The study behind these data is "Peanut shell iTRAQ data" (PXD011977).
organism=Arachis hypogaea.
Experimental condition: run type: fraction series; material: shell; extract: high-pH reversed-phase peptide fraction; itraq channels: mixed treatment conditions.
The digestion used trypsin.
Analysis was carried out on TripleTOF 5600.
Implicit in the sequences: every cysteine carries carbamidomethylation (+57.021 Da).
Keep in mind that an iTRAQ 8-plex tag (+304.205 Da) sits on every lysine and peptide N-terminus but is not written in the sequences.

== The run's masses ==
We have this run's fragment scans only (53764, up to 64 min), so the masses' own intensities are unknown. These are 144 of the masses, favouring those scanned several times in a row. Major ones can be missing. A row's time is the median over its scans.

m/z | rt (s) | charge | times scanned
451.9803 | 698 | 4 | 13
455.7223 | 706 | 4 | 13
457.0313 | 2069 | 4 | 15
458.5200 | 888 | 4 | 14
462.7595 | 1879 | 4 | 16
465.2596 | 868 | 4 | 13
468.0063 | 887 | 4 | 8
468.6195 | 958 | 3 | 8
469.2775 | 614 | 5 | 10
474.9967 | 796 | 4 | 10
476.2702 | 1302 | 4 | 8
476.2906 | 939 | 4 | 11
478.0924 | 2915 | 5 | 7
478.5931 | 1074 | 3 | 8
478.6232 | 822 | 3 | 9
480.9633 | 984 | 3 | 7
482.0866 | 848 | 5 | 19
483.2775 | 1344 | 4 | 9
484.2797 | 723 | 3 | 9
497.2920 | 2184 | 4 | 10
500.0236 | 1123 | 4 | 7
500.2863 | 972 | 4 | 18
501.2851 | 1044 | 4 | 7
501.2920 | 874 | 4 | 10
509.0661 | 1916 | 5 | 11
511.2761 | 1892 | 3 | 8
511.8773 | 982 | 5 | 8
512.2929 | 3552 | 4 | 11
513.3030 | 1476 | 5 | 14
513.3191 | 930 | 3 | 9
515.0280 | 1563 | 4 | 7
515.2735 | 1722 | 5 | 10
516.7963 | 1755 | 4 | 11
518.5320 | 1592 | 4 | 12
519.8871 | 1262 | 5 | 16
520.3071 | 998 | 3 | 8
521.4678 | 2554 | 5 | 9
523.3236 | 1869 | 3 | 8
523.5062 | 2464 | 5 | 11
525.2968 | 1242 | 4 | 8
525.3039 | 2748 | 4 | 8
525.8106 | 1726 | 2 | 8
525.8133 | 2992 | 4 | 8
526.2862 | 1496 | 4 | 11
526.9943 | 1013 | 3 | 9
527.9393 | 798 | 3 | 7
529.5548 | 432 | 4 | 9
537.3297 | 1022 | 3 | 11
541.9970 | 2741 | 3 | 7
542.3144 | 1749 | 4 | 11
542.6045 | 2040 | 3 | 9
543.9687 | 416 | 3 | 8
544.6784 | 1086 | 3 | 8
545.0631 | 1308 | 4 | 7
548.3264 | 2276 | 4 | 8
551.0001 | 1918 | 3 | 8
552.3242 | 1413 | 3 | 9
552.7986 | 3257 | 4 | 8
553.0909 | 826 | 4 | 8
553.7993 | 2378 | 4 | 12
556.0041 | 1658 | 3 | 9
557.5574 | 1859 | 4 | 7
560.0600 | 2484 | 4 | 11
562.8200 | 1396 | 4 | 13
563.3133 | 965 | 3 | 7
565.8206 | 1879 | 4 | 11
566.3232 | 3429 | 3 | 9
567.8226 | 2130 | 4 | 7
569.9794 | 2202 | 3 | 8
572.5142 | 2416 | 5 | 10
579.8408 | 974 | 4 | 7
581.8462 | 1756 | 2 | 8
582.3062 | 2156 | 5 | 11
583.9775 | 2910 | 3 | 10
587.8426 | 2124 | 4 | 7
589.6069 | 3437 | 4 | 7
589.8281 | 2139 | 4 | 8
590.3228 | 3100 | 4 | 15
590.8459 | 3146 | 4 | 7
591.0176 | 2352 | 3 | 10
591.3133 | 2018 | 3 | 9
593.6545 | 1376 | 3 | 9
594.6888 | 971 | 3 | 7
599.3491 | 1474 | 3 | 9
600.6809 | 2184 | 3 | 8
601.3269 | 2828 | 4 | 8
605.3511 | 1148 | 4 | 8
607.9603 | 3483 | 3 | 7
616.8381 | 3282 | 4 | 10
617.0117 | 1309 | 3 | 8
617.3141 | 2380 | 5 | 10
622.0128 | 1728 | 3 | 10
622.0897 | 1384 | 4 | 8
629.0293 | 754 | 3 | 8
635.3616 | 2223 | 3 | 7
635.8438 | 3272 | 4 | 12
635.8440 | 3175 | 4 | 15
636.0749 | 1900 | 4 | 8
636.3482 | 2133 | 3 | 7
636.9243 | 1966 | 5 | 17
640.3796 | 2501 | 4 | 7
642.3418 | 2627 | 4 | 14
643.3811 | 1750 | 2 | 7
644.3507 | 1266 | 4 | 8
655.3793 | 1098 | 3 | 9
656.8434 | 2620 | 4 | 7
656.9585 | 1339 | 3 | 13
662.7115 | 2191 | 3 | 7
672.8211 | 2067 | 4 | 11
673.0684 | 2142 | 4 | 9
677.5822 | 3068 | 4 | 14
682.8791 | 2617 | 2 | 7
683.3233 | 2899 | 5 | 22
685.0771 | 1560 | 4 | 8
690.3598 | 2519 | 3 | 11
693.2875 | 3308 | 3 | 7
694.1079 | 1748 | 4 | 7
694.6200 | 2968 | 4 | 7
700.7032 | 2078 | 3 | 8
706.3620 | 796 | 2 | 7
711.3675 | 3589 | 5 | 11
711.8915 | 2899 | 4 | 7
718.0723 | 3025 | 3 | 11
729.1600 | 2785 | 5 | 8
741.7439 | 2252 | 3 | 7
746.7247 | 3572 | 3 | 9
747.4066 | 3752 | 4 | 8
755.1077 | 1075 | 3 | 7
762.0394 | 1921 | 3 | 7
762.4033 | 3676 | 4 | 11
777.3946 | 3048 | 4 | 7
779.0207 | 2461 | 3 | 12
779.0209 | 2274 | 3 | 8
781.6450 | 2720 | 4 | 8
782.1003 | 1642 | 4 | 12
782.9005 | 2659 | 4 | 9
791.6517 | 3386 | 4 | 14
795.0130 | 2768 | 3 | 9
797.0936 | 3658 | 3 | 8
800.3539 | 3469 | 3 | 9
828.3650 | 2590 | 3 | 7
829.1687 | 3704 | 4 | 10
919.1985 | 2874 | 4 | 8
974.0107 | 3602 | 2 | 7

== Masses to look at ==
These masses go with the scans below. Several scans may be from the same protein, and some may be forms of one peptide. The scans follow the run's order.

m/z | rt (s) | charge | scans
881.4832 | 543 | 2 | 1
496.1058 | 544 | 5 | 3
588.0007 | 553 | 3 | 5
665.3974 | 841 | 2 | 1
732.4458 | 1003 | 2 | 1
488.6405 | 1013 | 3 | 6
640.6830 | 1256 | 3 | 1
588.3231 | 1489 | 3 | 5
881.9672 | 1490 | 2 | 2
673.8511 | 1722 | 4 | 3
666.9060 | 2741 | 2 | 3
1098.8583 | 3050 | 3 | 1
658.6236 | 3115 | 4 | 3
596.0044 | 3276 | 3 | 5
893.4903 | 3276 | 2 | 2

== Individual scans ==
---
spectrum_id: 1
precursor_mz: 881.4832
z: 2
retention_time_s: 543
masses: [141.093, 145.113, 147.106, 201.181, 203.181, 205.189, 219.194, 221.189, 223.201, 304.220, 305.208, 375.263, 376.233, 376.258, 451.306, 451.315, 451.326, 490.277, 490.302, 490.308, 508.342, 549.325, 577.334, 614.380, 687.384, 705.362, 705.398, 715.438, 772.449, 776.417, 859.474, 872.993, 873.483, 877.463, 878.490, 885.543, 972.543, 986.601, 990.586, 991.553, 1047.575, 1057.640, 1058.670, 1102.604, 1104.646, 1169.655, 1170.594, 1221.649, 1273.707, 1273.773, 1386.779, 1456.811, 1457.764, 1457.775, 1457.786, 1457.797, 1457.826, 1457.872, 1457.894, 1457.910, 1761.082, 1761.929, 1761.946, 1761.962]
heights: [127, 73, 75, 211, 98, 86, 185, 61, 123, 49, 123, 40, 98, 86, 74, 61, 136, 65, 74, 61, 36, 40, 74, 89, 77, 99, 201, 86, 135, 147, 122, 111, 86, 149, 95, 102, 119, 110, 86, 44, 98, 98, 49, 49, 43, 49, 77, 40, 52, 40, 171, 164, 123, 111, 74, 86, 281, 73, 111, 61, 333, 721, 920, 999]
Labelled peaks: b4 705.398 | y10 1386.779 | b6 877.463 | b5 776.417 | y4 772.449 | b6-H2O 859.474 | b7-H2O 972.543 | precursor-NH3++ 872.993 | y6 986.601 | y5 885.543 | b8 1047.575 | y7 1057.640 | y2 614.380 | b1 376.258 | y3 715.438 | b4-H2O 687.384 | b2 490.302 | b3 577.334 | y1 451.315 | a3 549.325
Suggested sequence: ANSQATLGTYK
Conf.: 99%

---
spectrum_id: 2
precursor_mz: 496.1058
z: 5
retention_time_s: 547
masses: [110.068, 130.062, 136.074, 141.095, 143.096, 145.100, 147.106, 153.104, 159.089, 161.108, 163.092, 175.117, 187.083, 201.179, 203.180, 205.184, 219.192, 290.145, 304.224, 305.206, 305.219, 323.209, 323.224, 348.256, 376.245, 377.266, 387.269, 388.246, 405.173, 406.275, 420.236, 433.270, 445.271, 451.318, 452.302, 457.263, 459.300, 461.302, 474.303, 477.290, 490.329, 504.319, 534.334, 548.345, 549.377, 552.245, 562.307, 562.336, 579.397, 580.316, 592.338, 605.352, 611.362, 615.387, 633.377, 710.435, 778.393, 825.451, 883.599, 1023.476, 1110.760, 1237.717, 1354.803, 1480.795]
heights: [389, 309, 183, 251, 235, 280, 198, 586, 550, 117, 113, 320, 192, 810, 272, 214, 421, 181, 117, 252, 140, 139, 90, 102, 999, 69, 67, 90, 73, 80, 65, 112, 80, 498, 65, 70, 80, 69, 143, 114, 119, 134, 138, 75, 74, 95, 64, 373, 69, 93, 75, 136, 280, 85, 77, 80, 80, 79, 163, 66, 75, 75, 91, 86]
Labelled peaks: b1 376.245 | imm. W 159.089 | y1 451.318 | b2 562.336 | a2 534.334 | internal-GKD 605.352 | a1 348.256 | y6 1354.803 | b8 1480.795 | y8+++ 615.387 | b3 633.377 | b6 1237.717 | y4 1110.760
Suggested sequence: AWAGKDENIKK
Conf.: 85%

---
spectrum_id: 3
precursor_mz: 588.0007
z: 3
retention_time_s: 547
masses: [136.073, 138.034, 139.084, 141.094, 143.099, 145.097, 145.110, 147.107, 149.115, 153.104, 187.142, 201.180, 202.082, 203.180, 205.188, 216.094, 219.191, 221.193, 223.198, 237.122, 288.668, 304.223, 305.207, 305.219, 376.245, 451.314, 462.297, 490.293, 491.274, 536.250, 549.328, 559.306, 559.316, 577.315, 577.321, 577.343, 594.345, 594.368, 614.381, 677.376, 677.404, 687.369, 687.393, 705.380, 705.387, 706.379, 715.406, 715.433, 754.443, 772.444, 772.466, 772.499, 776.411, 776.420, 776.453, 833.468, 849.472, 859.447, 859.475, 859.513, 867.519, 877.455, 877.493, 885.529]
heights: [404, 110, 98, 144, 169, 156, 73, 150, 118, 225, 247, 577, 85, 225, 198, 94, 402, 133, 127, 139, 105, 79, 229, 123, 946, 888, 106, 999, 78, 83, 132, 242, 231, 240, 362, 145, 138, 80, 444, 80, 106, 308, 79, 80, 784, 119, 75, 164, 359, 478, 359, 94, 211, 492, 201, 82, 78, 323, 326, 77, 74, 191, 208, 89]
Same neutral mass as scan 1, at another charge and at about the same time. Shared peaks include that scan's b3, b5, b6, y1, y2, y3, y4 and y5.
Labelled peaks: b2 490.293 | b1 376.245 | y1 451.314 | b5 776.420 | y4 772.444 | y2 614.381 | imm. Y 136.073 | b3 577.321 | y4-H2O 754.443 | b6-H2O 859.447 | b4-H2O 687.369 | b3-H2O 559.316 | b6 877.455 | y3 715.433 | a3 549.328 | a2 462.297 | internal-SQ 216.094 | y5 885.529 | internal-NS 202.082 | b4 705.380 | a6 849.472 | y5-H2O 867.519
Suggested sequence: ANSQATLGTYK
Conf.: 99%

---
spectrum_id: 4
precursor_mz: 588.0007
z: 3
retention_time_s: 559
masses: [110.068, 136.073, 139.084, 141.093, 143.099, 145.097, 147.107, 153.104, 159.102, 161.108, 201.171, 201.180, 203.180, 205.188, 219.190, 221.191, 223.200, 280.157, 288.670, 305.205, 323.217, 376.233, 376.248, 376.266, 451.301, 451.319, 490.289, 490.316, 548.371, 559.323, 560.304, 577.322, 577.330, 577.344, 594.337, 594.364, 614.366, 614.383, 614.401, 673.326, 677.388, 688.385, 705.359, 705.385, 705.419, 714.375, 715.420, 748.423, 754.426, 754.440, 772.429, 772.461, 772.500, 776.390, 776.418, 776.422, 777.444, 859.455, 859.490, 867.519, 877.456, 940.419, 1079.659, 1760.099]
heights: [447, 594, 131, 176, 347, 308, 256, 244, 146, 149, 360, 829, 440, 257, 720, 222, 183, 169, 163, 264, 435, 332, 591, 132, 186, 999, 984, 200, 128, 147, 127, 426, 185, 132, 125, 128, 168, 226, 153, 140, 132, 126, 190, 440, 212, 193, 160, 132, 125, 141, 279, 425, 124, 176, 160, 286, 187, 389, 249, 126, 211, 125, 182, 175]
The same precursor as scan 3 and at about the same time. The peaks in common include that scan's b3, b4, b5, b6, y1, y2, y3 and y4.
Labelled peaks: y1 451.319 | b2 490.289 | imm. Y 136.073 | b1 376.248 | b4 705.385 | b3 577.322 | y4 772.461 | b6-H2O 859.455 | b5 776.422 | y2 614.383 | b6 877.456 | y3 715.420 | b3-H2O 559.323 | y4-H2O 754.440 | a4 677.388 | a5 748.423 | b3-NH3 560.304 | y5-H2O 867.519
Suggested sequence: ANSQATLGTYK
Conf.: 99%

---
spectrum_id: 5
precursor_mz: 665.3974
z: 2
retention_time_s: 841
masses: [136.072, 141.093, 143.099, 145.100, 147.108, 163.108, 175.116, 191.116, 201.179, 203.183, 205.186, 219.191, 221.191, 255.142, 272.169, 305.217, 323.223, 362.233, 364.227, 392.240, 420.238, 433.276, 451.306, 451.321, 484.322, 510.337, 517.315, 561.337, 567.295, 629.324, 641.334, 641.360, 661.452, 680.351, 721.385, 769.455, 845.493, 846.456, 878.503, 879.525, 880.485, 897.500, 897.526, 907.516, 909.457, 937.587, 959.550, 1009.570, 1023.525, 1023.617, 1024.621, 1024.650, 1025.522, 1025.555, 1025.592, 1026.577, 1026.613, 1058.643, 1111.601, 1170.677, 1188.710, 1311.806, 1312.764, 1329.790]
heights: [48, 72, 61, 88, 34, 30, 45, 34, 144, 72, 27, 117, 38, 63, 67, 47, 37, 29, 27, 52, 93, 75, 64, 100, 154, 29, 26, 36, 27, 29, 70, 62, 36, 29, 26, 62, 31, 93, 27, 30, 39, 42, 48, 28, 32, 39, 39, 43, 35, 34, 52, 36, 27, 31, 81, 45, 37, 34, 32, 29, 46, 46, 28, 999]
Labelled peaks: y4 484.322 | b5 846.456 | b1 433.276 | y2 272.169 | y2-NH3 255.142 | y7 769.455 | y8 897.526 | y1 175.116 | b6 959.550 | y8-NH3 880.485 | b2 561.337
Suggested sequence: QQGLDIVPR
Conf.: 99%

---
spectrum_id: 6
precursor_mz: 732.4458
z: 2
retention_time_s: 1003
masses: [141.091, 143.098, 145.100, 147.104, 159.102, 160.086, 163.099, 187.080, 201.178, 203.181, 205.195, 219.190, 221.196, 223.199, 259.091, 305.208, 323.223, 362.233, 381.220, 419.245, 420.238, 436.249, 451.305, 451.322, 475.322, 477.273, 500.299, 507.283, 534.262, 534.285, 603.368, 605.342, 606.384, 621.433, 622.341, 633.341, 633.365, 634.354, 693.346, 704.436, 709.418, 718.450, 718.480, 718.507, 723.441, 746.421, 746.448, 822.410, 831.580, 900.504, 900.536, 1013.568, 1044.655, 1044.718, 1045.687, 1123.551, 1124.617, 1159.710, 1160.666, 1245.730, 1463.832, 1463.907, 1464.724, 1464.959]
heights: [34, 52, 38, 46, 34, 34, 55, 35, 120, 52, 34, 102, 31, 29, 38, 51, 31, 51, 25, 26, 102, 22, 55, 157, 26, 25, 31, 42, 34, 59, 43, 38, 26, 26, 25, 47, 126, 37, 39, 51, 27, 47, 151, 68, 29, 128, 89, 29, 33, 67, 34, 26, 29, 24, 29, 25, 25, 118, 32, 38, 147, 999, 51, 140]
Labelled peaks: precursor 1463.907 | y1 451.322 | y4 718.480 | b1 420.238 | b5 746.448 | b7 900.504 | b3 534.285 | b4 633.341 | y8 1044.655 | precursor-H2O++ 723.441 | y3 621.433
Suggested sequence: DGGVLPGIK
Conf.: 99%

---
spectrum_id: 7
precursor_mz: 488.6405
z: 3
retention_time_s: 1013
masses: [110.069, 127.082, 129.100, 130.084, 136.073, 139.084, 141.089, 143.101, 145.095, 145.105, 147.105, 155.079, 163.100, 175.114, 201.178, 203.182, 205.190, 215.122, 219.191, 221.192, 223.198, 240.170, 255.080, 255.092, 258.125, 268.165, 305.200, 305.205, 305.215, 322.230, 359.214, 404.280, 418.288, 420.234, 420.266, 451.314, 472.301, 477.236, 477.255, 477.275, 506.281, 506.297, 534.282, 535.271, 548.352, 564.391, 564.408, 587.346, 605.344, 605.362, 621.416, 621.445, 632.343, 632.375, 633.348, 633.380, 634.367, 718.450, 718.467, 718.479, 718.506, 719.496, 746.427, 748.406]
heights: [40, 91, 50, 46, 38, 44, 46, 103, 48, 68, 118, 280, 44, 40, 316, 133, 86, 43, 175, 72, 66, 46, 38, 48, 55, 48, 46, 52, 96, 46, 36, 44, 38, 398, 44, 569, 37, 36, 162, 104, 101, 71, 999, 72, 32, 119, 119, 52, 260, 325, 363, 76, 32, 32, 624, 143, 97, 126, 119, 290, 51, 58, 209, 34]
Same neutral mass as scan 6, at another charge and at about the same time. Shared peaks include scan 6's b1, b3, b4, y1 and y4.
Labelled peaks: b3 534.282 | b4 633.348 | y1 451.314 | b1 420.234 | y3 621.416 | y4 718.479 | internal-PG 155.079 | b5 746.427 | b2 477.255 | y2 564.408 | a3 506.281 | internal-LPG 268.165
Suggested sequence: DGGVLPGIK
Conf.: 99%

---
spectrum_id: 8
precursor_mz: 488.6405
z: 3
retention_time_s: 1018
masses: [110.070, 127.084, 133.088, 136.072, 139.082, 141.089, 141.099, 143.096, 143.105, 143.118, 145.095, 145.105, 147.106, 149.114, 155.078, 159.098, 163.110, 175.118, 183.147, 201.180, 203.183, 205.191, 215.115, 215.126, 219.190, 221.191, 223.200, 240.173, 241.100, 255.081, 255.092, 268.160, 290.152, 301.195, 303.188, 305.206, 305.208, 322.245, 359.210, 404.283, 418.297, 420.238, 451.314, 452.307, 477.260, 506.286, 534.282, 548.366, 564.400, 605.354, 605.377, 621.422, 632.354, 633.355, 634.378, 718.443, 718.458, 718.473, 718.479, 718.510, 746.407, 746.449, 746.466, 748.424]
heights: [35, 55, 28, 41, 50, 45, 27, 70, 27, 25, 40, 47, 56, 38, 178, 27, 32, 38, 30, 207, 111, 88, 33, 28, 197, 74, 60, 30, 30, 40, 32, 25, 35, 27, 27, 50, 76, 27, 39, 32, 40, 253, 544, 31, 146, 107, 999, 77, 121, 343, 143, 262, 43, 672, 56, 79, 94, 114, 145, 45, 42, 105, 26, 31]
Same precursor as scan 7 and at about the same time. The peaks in common include scan 7's b1, b2, b3, b4, y1, y2, y3 and y4.
Labelled peaks: b3 534.282 | b4 633.355 | y1 451.314 | a4 605.354 | y3 621.422 | b1 420.238 | b2 477.260 | y4 718.479 | y2 564.400 | a3 506.286
Suggested sequence: DGGVLPGIK
Conf.: 99%

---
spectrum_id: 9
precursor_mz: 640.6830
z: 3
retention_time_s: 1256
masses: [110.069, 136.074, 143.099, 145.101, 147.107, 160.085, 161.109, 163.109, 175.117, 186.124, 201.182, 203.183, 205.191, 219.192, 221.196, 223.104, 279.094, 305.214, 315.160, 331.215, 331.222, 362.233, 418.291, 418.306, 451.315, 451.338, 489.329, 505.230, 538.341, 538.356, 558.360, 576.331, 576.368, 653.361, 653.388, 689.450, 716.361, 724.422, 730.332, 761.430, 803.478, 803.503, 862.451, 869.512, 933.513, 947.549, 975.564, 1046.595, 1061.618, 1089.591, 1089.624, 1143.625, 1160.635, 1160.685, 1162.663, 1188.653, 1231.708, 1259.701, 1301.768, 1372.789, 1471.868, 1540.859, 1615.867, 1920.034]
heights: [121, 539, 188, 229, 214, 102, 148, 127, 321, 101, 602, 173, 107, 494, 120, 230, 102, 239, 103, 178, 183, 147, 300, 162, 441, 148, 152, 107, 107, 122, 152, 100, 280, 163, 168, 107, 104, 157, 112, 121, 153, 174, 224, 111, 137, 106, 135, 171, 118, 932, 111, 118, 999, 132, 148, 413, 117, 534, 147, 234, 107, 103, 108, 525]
Labelled peaks: precursor 1920.034 | y1 175.117 | b1 418.291 | b3 576.368 | whole tag 305.214 | y2 331.222 | b5 803.503 | b3-H2O 558.360 | b2 489.329 | b4 689.450 | y12++ 716.361
Suggested sequence: LASINVEN[Deamidated]VETNRR
Conf.: 30%
Other candidates: LASINVENVETN[Deamidated]RR (prob. 30%); LASINVENVETNRR selected as M+1 (prob. 10%)

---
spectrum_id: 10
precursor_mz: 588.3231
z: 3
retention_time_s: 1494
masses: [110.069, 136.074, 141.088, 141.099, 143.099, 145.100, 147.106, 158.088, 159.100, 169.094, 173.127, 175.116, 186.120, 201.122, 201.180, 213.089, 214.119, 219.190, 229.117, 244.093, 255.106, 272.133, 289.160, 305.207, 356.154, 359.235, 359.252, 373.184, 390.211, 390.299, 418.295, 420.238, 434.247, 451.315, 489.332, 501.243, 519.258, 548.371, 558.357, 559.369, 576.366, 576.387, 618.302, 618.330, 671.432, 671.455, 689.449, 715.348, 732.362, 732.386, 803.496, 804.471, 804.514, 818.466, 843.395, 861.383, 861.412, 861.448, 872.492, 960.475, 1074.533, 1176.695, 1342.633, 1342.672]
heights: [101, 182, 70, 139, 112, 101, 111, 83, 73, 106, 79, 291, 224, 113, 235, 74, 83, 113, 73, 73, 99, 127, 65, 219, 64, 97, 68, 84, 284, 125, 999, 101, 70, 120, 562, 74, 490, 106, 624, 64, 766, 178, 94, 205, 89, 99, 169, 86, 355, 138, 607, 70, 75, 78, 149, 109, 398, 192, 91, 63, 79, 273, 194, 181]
Labelled peaks: b1 418.295 | b3 576.366 | b3-H2O 558.357 | b5 803.496 | b2 489.332 | y4 519.258 | y7 861.412 | y6 732.362 | y1 175.116 | y3 390.211 | y5 618.330 | b4 689.449 | y7-H2O 843.395 | y2-NH3 272.133 | a1 390.299 | internal-SI 201.122 | a3 548.371 | b4-H2O 671.432 | y6-NH3 715.348 | y3-NH3 373.184 | internal-NV 214.119 | internal-SI-CO 173.127 | y9 1074.533 | y4-H2O 501.243 | internal-VE 229.117 | internal-EN 244.093 | y2 289.160 | y8 960.475
Suggested sequence: LASINVENVETNR
Conf.: 99%

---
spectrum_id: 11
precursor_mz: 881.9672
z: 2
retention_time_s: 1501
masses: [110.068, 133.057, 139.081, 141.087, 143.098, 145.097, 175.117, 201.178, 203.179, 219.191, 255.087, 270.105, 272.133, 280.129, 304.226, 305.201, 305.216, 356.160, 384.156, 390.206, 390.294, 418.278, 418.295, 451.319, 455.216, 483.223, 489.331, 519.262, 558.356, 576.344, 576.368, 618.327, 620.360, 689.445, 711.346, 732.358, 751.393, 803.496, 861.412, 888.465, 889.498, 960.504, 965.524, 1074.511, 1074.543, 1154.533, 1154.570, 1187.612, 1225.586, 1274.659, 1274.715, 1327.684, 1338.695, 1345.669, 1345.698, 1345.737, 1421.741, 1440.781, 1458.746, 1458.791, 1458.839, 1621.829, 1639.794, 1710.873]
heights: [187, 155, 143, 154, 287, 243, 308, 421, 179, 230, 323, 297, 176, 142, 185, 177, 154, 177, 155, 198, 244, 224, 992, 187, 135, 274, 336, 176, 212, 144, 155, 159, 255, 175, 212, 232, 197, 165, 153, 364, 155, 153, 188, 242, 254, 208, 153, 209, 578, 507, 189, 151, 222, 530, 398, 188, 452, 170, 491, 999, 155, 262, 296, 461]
The same neutral mass as scan 10, at another charge and at about the same time. The peaks in common include that scan's b5, y1, y3, y4, y5, y6, y7 and y9.
Labelled peaks: b1 418.295 | y12 1345.669 | y11 1274.659 | b2 489.331 | y1 175.117 | y9 1074.511 | y6 732.358 | b3-H2O 558.356 | y10 1187.612 | y3 390.206 | y2-NH3 272.133 | y4 519.262 | b4 689.445 | b5 803.496 | y5 618.327 | b3 576.368 | y7 861.412 | y12-H2O 1327.684
Suggested sequence: LASINVENVETNR
Conf.: 99%

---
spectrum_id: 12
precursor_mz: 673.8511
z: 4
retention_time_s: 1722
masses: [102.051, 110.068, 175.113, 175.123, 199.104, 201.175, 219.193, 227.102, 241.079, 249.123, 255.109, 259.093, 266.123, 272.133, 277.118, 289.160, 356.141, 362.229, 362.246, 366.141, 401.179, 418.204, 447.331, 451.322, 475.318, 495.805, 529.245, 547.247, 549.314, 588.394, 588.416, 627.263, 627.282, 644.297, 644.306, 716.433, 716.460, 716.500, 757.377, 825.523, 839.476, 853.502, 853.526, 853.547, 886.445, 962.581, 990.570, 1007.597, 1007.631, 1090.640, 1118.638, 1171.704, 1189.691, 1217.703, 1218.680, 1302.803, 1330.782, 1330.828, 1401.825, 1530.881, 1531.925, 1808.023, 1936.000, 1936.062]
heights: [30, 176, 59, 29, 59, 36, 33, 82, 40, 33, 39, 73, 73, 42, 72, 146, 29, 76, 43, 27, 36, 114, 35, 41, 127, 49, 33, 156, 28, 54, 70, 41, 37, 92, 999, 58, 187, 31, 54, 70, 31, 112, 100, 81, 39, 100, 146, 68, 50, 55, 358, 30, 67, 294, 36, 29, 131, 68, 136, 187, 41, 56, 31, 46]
Labelled peaks: b7 1118.638 | b8 1217.703 | b4 716.460 | b11 1530.881 | y4 547.247 | y2 289.160 | b6 990.570 | b10 1401.825 | b9 1330.782 | b2 475.318 | y3 418.204 | b5 853.526 | a6 962.581 | y5 644.297 | internal-PE 227.102 | b1 362.229 | internal-EE 259.093 | internal-QH 266.123 | internal-EF 277.118 | a5 825.523 | a7 1090.640 | y6 757.377 | b3 588.394 | y2-NH3 272.133 | y5-NH3 627.282 | y3-NH3 401.179 | a2 447.331 | y4-H2O 529.245 | internal-EF-CO 249.123 | b12++ 839.476 | b14 1936.000
Suggested sequence: GILQHHQVIAEFEEIPEENR
Conf.: 99%

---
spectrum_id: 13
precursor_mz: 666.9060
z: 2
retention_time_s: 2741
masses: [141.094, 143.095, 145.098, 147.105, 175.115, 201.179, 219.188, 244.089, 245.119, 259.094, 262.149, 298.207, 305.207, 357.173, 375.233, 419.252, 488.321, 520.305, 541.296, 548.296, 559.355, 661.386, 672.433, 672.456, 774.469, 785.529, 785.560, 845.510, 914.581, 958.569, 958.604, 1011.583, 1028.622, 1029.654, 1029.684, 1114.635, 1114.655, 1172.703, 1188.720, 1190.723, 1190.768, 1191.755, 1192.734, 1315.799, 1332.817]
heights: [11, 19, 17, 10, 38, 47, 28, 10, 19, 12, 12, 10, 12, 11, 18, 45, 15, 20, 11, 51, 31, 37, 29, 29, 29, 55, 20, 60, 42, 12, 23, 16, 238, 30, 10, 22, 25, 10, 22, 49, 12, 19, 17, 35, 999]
Labelled peaks: precursor 1332.817 | b5 845.510 | y7 785.529 | b2 548.296 | b1 419.252 | y8 914.581 | b3 661.386 | y5 559.355 | y6 672.433 | b4 774.469 | b6 958.604 | a2 520.305 | y3 375.233 | y4 488.321 | y2 262.149
Suggested sequence: NEILALLSR
Conf.: 99%

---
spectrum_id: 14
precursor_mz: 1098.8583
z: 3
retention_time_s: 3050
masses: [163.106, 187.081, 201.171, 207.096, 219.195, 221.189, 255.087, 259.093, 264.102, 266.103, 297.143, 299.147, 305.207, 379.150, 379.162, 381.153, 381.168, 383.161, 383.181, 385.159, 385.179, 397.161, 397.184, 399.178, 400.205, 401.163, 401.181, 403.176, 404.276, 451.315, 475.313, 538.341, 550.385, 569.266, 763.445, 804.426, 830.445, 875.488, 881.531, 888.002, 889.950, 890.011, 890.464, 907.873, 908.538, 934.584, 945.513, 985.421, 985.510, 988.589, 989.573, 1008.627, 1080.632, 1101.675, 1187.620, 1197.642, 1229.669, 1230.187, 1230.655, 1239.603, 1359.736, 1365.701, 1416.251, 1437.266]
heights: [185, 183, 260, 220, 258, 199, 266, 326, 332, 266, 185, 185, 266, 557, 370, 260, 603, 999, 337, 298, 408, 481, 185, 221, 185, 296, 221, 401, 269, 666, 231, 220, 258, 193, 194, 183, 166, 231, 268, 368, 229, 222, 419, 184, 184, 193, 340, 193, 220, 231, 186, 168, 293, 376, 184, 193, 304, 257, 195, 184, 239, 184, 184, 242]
Labelled peaks: -
Suggested sequence: unassigned

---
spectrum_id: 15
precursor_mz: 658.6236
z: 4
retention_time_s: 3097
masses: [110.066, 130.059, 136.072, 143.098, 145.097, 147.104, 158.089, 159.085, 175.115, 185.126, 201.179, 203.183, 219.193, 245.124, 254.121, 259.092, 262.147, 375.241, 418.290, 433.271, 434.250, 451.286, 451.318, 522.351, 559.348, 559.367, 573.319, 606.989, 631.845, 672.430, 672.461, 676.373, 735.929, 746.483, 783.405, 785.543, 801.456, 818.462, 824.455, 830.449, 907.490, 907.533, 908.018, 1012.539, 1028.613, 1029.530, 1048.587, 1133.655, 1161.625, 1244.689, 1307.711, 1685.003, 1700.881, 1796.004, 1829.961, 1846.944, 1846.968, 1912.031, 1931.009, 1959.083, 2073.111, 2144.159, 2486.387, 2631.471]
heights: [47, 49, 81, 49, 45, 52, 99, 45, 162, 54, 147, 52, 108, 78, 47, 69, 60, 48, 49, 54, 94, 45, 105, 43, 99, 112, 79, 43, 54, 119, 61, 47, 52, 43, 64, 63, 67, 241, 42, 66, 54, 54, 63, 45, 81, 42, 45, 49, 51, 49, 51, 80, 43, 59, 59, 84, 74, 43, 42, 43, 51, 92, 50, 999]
Against scan 13, this peptide measures about 1298.67 Da heavier. Shared peaks include that scan's y2, y3, y5 and y6. Moved by the same mass: that scan's b2 to 1846.968 (b13 here), b4 to 2073.111 (b15 here), b5 to 2144.159 (b16 here).
Labelled peaks: precursor 2631.471 | b4 818.462 | y6 672.430 | y5 559.348 | b1 434.250 | b16 2144.159 | y9 1028.613 | y15 1685.003 | b12+++ 573.319 | y2-NH3 245.124 | b13 1846.968 | b4-NH3 801.456 | y2 262.147 | b13-NH3 1829.961 | y16-H2O 1796.004 | b8++ 631.845 | y13++ 735.929 | b7 1161.625 | b15 2073.111 | b8-H2O 1244.689 | y3 375.241 | y17-NH3 1912.031 | b12-NH3 1700.881
Suggested sequence: ERLDETLTANRNEILALLSR
Conf.: 99%

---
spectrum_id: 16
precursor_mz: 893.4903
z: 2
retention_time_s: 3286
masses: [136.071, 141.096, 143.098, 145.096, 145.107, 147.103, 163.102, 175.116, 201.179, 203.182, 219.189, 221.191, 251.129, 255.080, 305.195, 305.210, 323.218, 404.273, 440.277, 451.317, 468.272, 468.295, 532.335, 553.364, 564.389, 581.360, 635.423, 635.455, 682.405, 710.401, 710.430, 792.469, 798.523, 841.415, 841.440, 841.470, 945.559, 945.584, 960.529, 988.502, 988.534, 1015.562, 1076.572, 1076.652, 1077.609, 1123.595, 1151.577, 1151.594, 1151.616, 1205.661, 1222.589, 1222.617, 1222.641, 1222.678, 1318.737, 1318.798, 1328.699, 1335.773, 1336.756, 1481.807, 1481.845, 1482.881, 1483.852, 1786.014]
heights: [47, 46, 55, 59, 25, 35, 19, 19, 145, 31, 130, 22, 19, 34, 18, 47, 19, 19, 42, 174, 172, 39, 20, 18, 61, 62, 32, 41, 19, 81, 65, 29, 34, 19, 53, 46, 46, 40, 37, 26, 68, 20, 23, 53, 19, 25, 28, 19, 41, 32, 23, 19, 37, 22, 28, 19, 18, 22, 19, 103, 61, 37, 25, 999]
Labelled peaks: precursor 1786.014 | y1 451.317 | b1 468.272 | b3 710.401 | b2 581.360 | b4 841.440 | whole tag 305.210 | y5 945.559 | a1 440.277 | y7 1205.661 | y8 1318.737 | b6 1151.577 | b5 988.502 | a3 682.405 | b7 1222.617 | a2 553.364
Suggested sequence: YLEMFYALK
Conf.: 99%

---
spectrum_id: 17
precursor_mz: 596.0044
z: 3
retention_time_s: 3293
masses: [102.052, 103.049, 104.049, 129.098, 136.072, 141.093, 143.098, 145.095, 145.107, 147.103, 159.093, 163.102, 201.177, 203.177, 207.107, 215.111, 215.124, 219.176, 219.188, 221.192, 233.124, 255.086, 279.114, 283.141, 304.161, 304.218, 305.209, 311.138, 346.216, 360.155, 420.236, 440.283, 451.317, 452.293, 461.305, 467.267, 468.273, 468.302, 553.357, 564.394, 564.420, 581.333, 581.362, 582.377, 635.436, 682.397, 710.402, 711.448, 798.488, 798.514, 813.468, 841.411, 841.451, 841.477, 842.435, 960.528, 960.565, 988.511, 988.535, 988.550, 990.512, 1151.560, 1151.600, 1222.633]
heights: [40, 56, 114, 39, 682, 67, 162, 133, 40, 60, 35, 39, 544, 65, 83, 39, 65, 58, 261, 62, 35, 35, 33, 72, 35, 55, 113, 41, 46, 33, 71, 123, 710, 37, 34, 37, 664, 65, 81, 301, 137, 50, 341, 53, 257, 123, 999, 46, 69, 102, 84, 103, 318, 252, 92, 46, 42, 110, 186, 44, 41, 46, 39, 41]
Same neutral mass as scan 16, at another charge and at about the same time. Shared peaks include that scan's b1, b2, b3, b4, b5, b6, b7 and y1.
Labelled peaks: b3 710.402 | y1 451.317 | b1 468.273 | b2 581.362 | b4 841.451 | y2 564.394 | y3 635.436 | a3 682.397 | a1 440.283 | b5 988.511 | y4 798.514 | a2 553.357 | internal-FY-CO 283.141 | b6 1151.560 | internal-FY 311.138 | b7 1222.633 | internal-MF 279.114
Suggested sequence: YLEMFYALK
Conf.: 99%

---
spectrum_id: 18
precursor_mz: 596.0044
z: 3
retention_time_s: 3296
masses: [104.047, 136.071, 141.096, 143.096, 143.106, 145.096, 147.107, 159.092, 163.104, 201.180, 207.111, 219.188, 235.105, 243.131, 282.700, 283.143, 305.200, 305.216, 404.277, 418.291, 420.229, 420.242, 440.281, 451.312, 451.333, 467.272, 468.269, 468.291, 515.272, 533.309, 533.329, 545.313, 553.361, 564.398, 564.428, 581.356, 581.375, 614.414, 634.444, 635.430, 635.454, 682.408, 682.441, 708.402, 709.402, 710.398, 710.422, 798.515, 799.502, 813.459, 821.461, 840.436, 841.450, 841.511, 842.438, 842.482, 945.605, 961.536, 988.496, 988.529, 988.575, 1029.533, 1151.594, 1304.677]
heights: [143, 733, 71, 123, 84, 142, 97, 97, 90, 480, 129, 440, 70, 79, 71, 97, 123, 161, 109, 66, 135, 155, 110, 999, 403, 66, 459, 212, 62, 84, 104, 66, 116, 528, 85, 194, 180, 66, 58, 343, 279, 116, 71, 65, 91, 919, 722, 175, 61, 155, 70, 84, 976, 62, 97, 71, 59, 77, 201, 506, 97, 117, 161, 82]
The same precursor as scan 17 and at about the same time. Shared peaks include that scan's b2, b3, b4, b5, y1, y2, y3 and y4.
Labelled peaks: y1 451.312 | b4 841.450 | b3 710.398 | y2 564.398 | b1 468.269 | y3 635.430 | b5 988.496 | b2 581.356 | y4 798.515 | b6 1151.594 | internal-YA-CO 207.111 | a2 553.361 | a3 682.408 | a1 440.281 | internal-LE 243.131 | y2++ 282.700 | internal-YA 235.105
Suggested sequence: YLEMFYALK
Conf.: 99%

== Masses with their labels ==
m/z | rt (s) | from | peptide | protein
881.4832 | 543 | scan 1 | ANSQATLGTYK | Fructose-bisphosphate aldolase (A0A444YP93)
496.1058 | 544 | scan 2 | AWAGKDENIKK | Fructose-bisphosphate aldolase (A0A444YP93)
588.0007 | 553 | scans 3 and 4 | ANSQATLGTYK | Fructose-bisphosphate aldolase (A0A444YP93)
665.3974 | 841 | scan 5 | QQGLDIVPR | Sucrose synthase (A0A445EPP4)
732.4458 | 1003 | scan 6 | DGGVLPGIK | a variant or close relative of Fructose-bisphosphate aldolase (A0A444YP93)
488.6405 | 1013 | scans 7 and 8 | DGGVLPGIK | a variant or close relative of Fructose-bisphosphate aldolase (A0A444YP93)
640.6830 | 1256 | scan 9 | LASINVEN[Deamidated]VETNRR (only a guess) | Fructose-bisphosphate aldolase (A0A444YP93), if the peptide is right
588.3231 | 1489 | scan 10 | LASINVENVETNR | Fructose-bisphosphate aldolase (A0A444YP93)
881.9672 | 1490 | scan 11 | LASINVENVETNR | Fructose-bisphosphate aldolase (A0A444YP93)
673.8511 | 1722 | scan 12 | GILQHHQVIAEFEEIPEENR | Sucrose synthase (A0A445EPP4)
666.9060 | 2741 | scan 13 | NEILALLSR | Sucrose synthase (A0A445EPP4)
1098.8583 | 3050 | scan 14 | no label | -
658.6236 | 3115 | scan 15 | ERLDETLTANRNEILALLSR | Sucrose synthase (A0A445EPP4)
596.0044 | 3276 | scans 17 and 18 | YLEMFYALK | Sucrose synthase (A0A445EPP4)
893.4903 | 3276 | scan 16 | YLEMFYALK | Sucrose synthase (A0A445EPP4)

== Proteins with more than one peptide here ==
- Scans 1, 2, 3, 4, 6, 7, 8, 10 and 11: 4 peptides of Fructose-bisphosphate aldolase (Ahy_B06g083092, A0A444YP93) or of its close relatives. Scan 9 may belong here too.
- Scans 5, 12, 13, 15, 16, 17 and 18: 5 peptides of Sucrose synthase (Ahy_A01g001757, A0A445EPP4). These scans cover residues 14-33, 40-59, 323-331 and 784-792 of its 806 residues.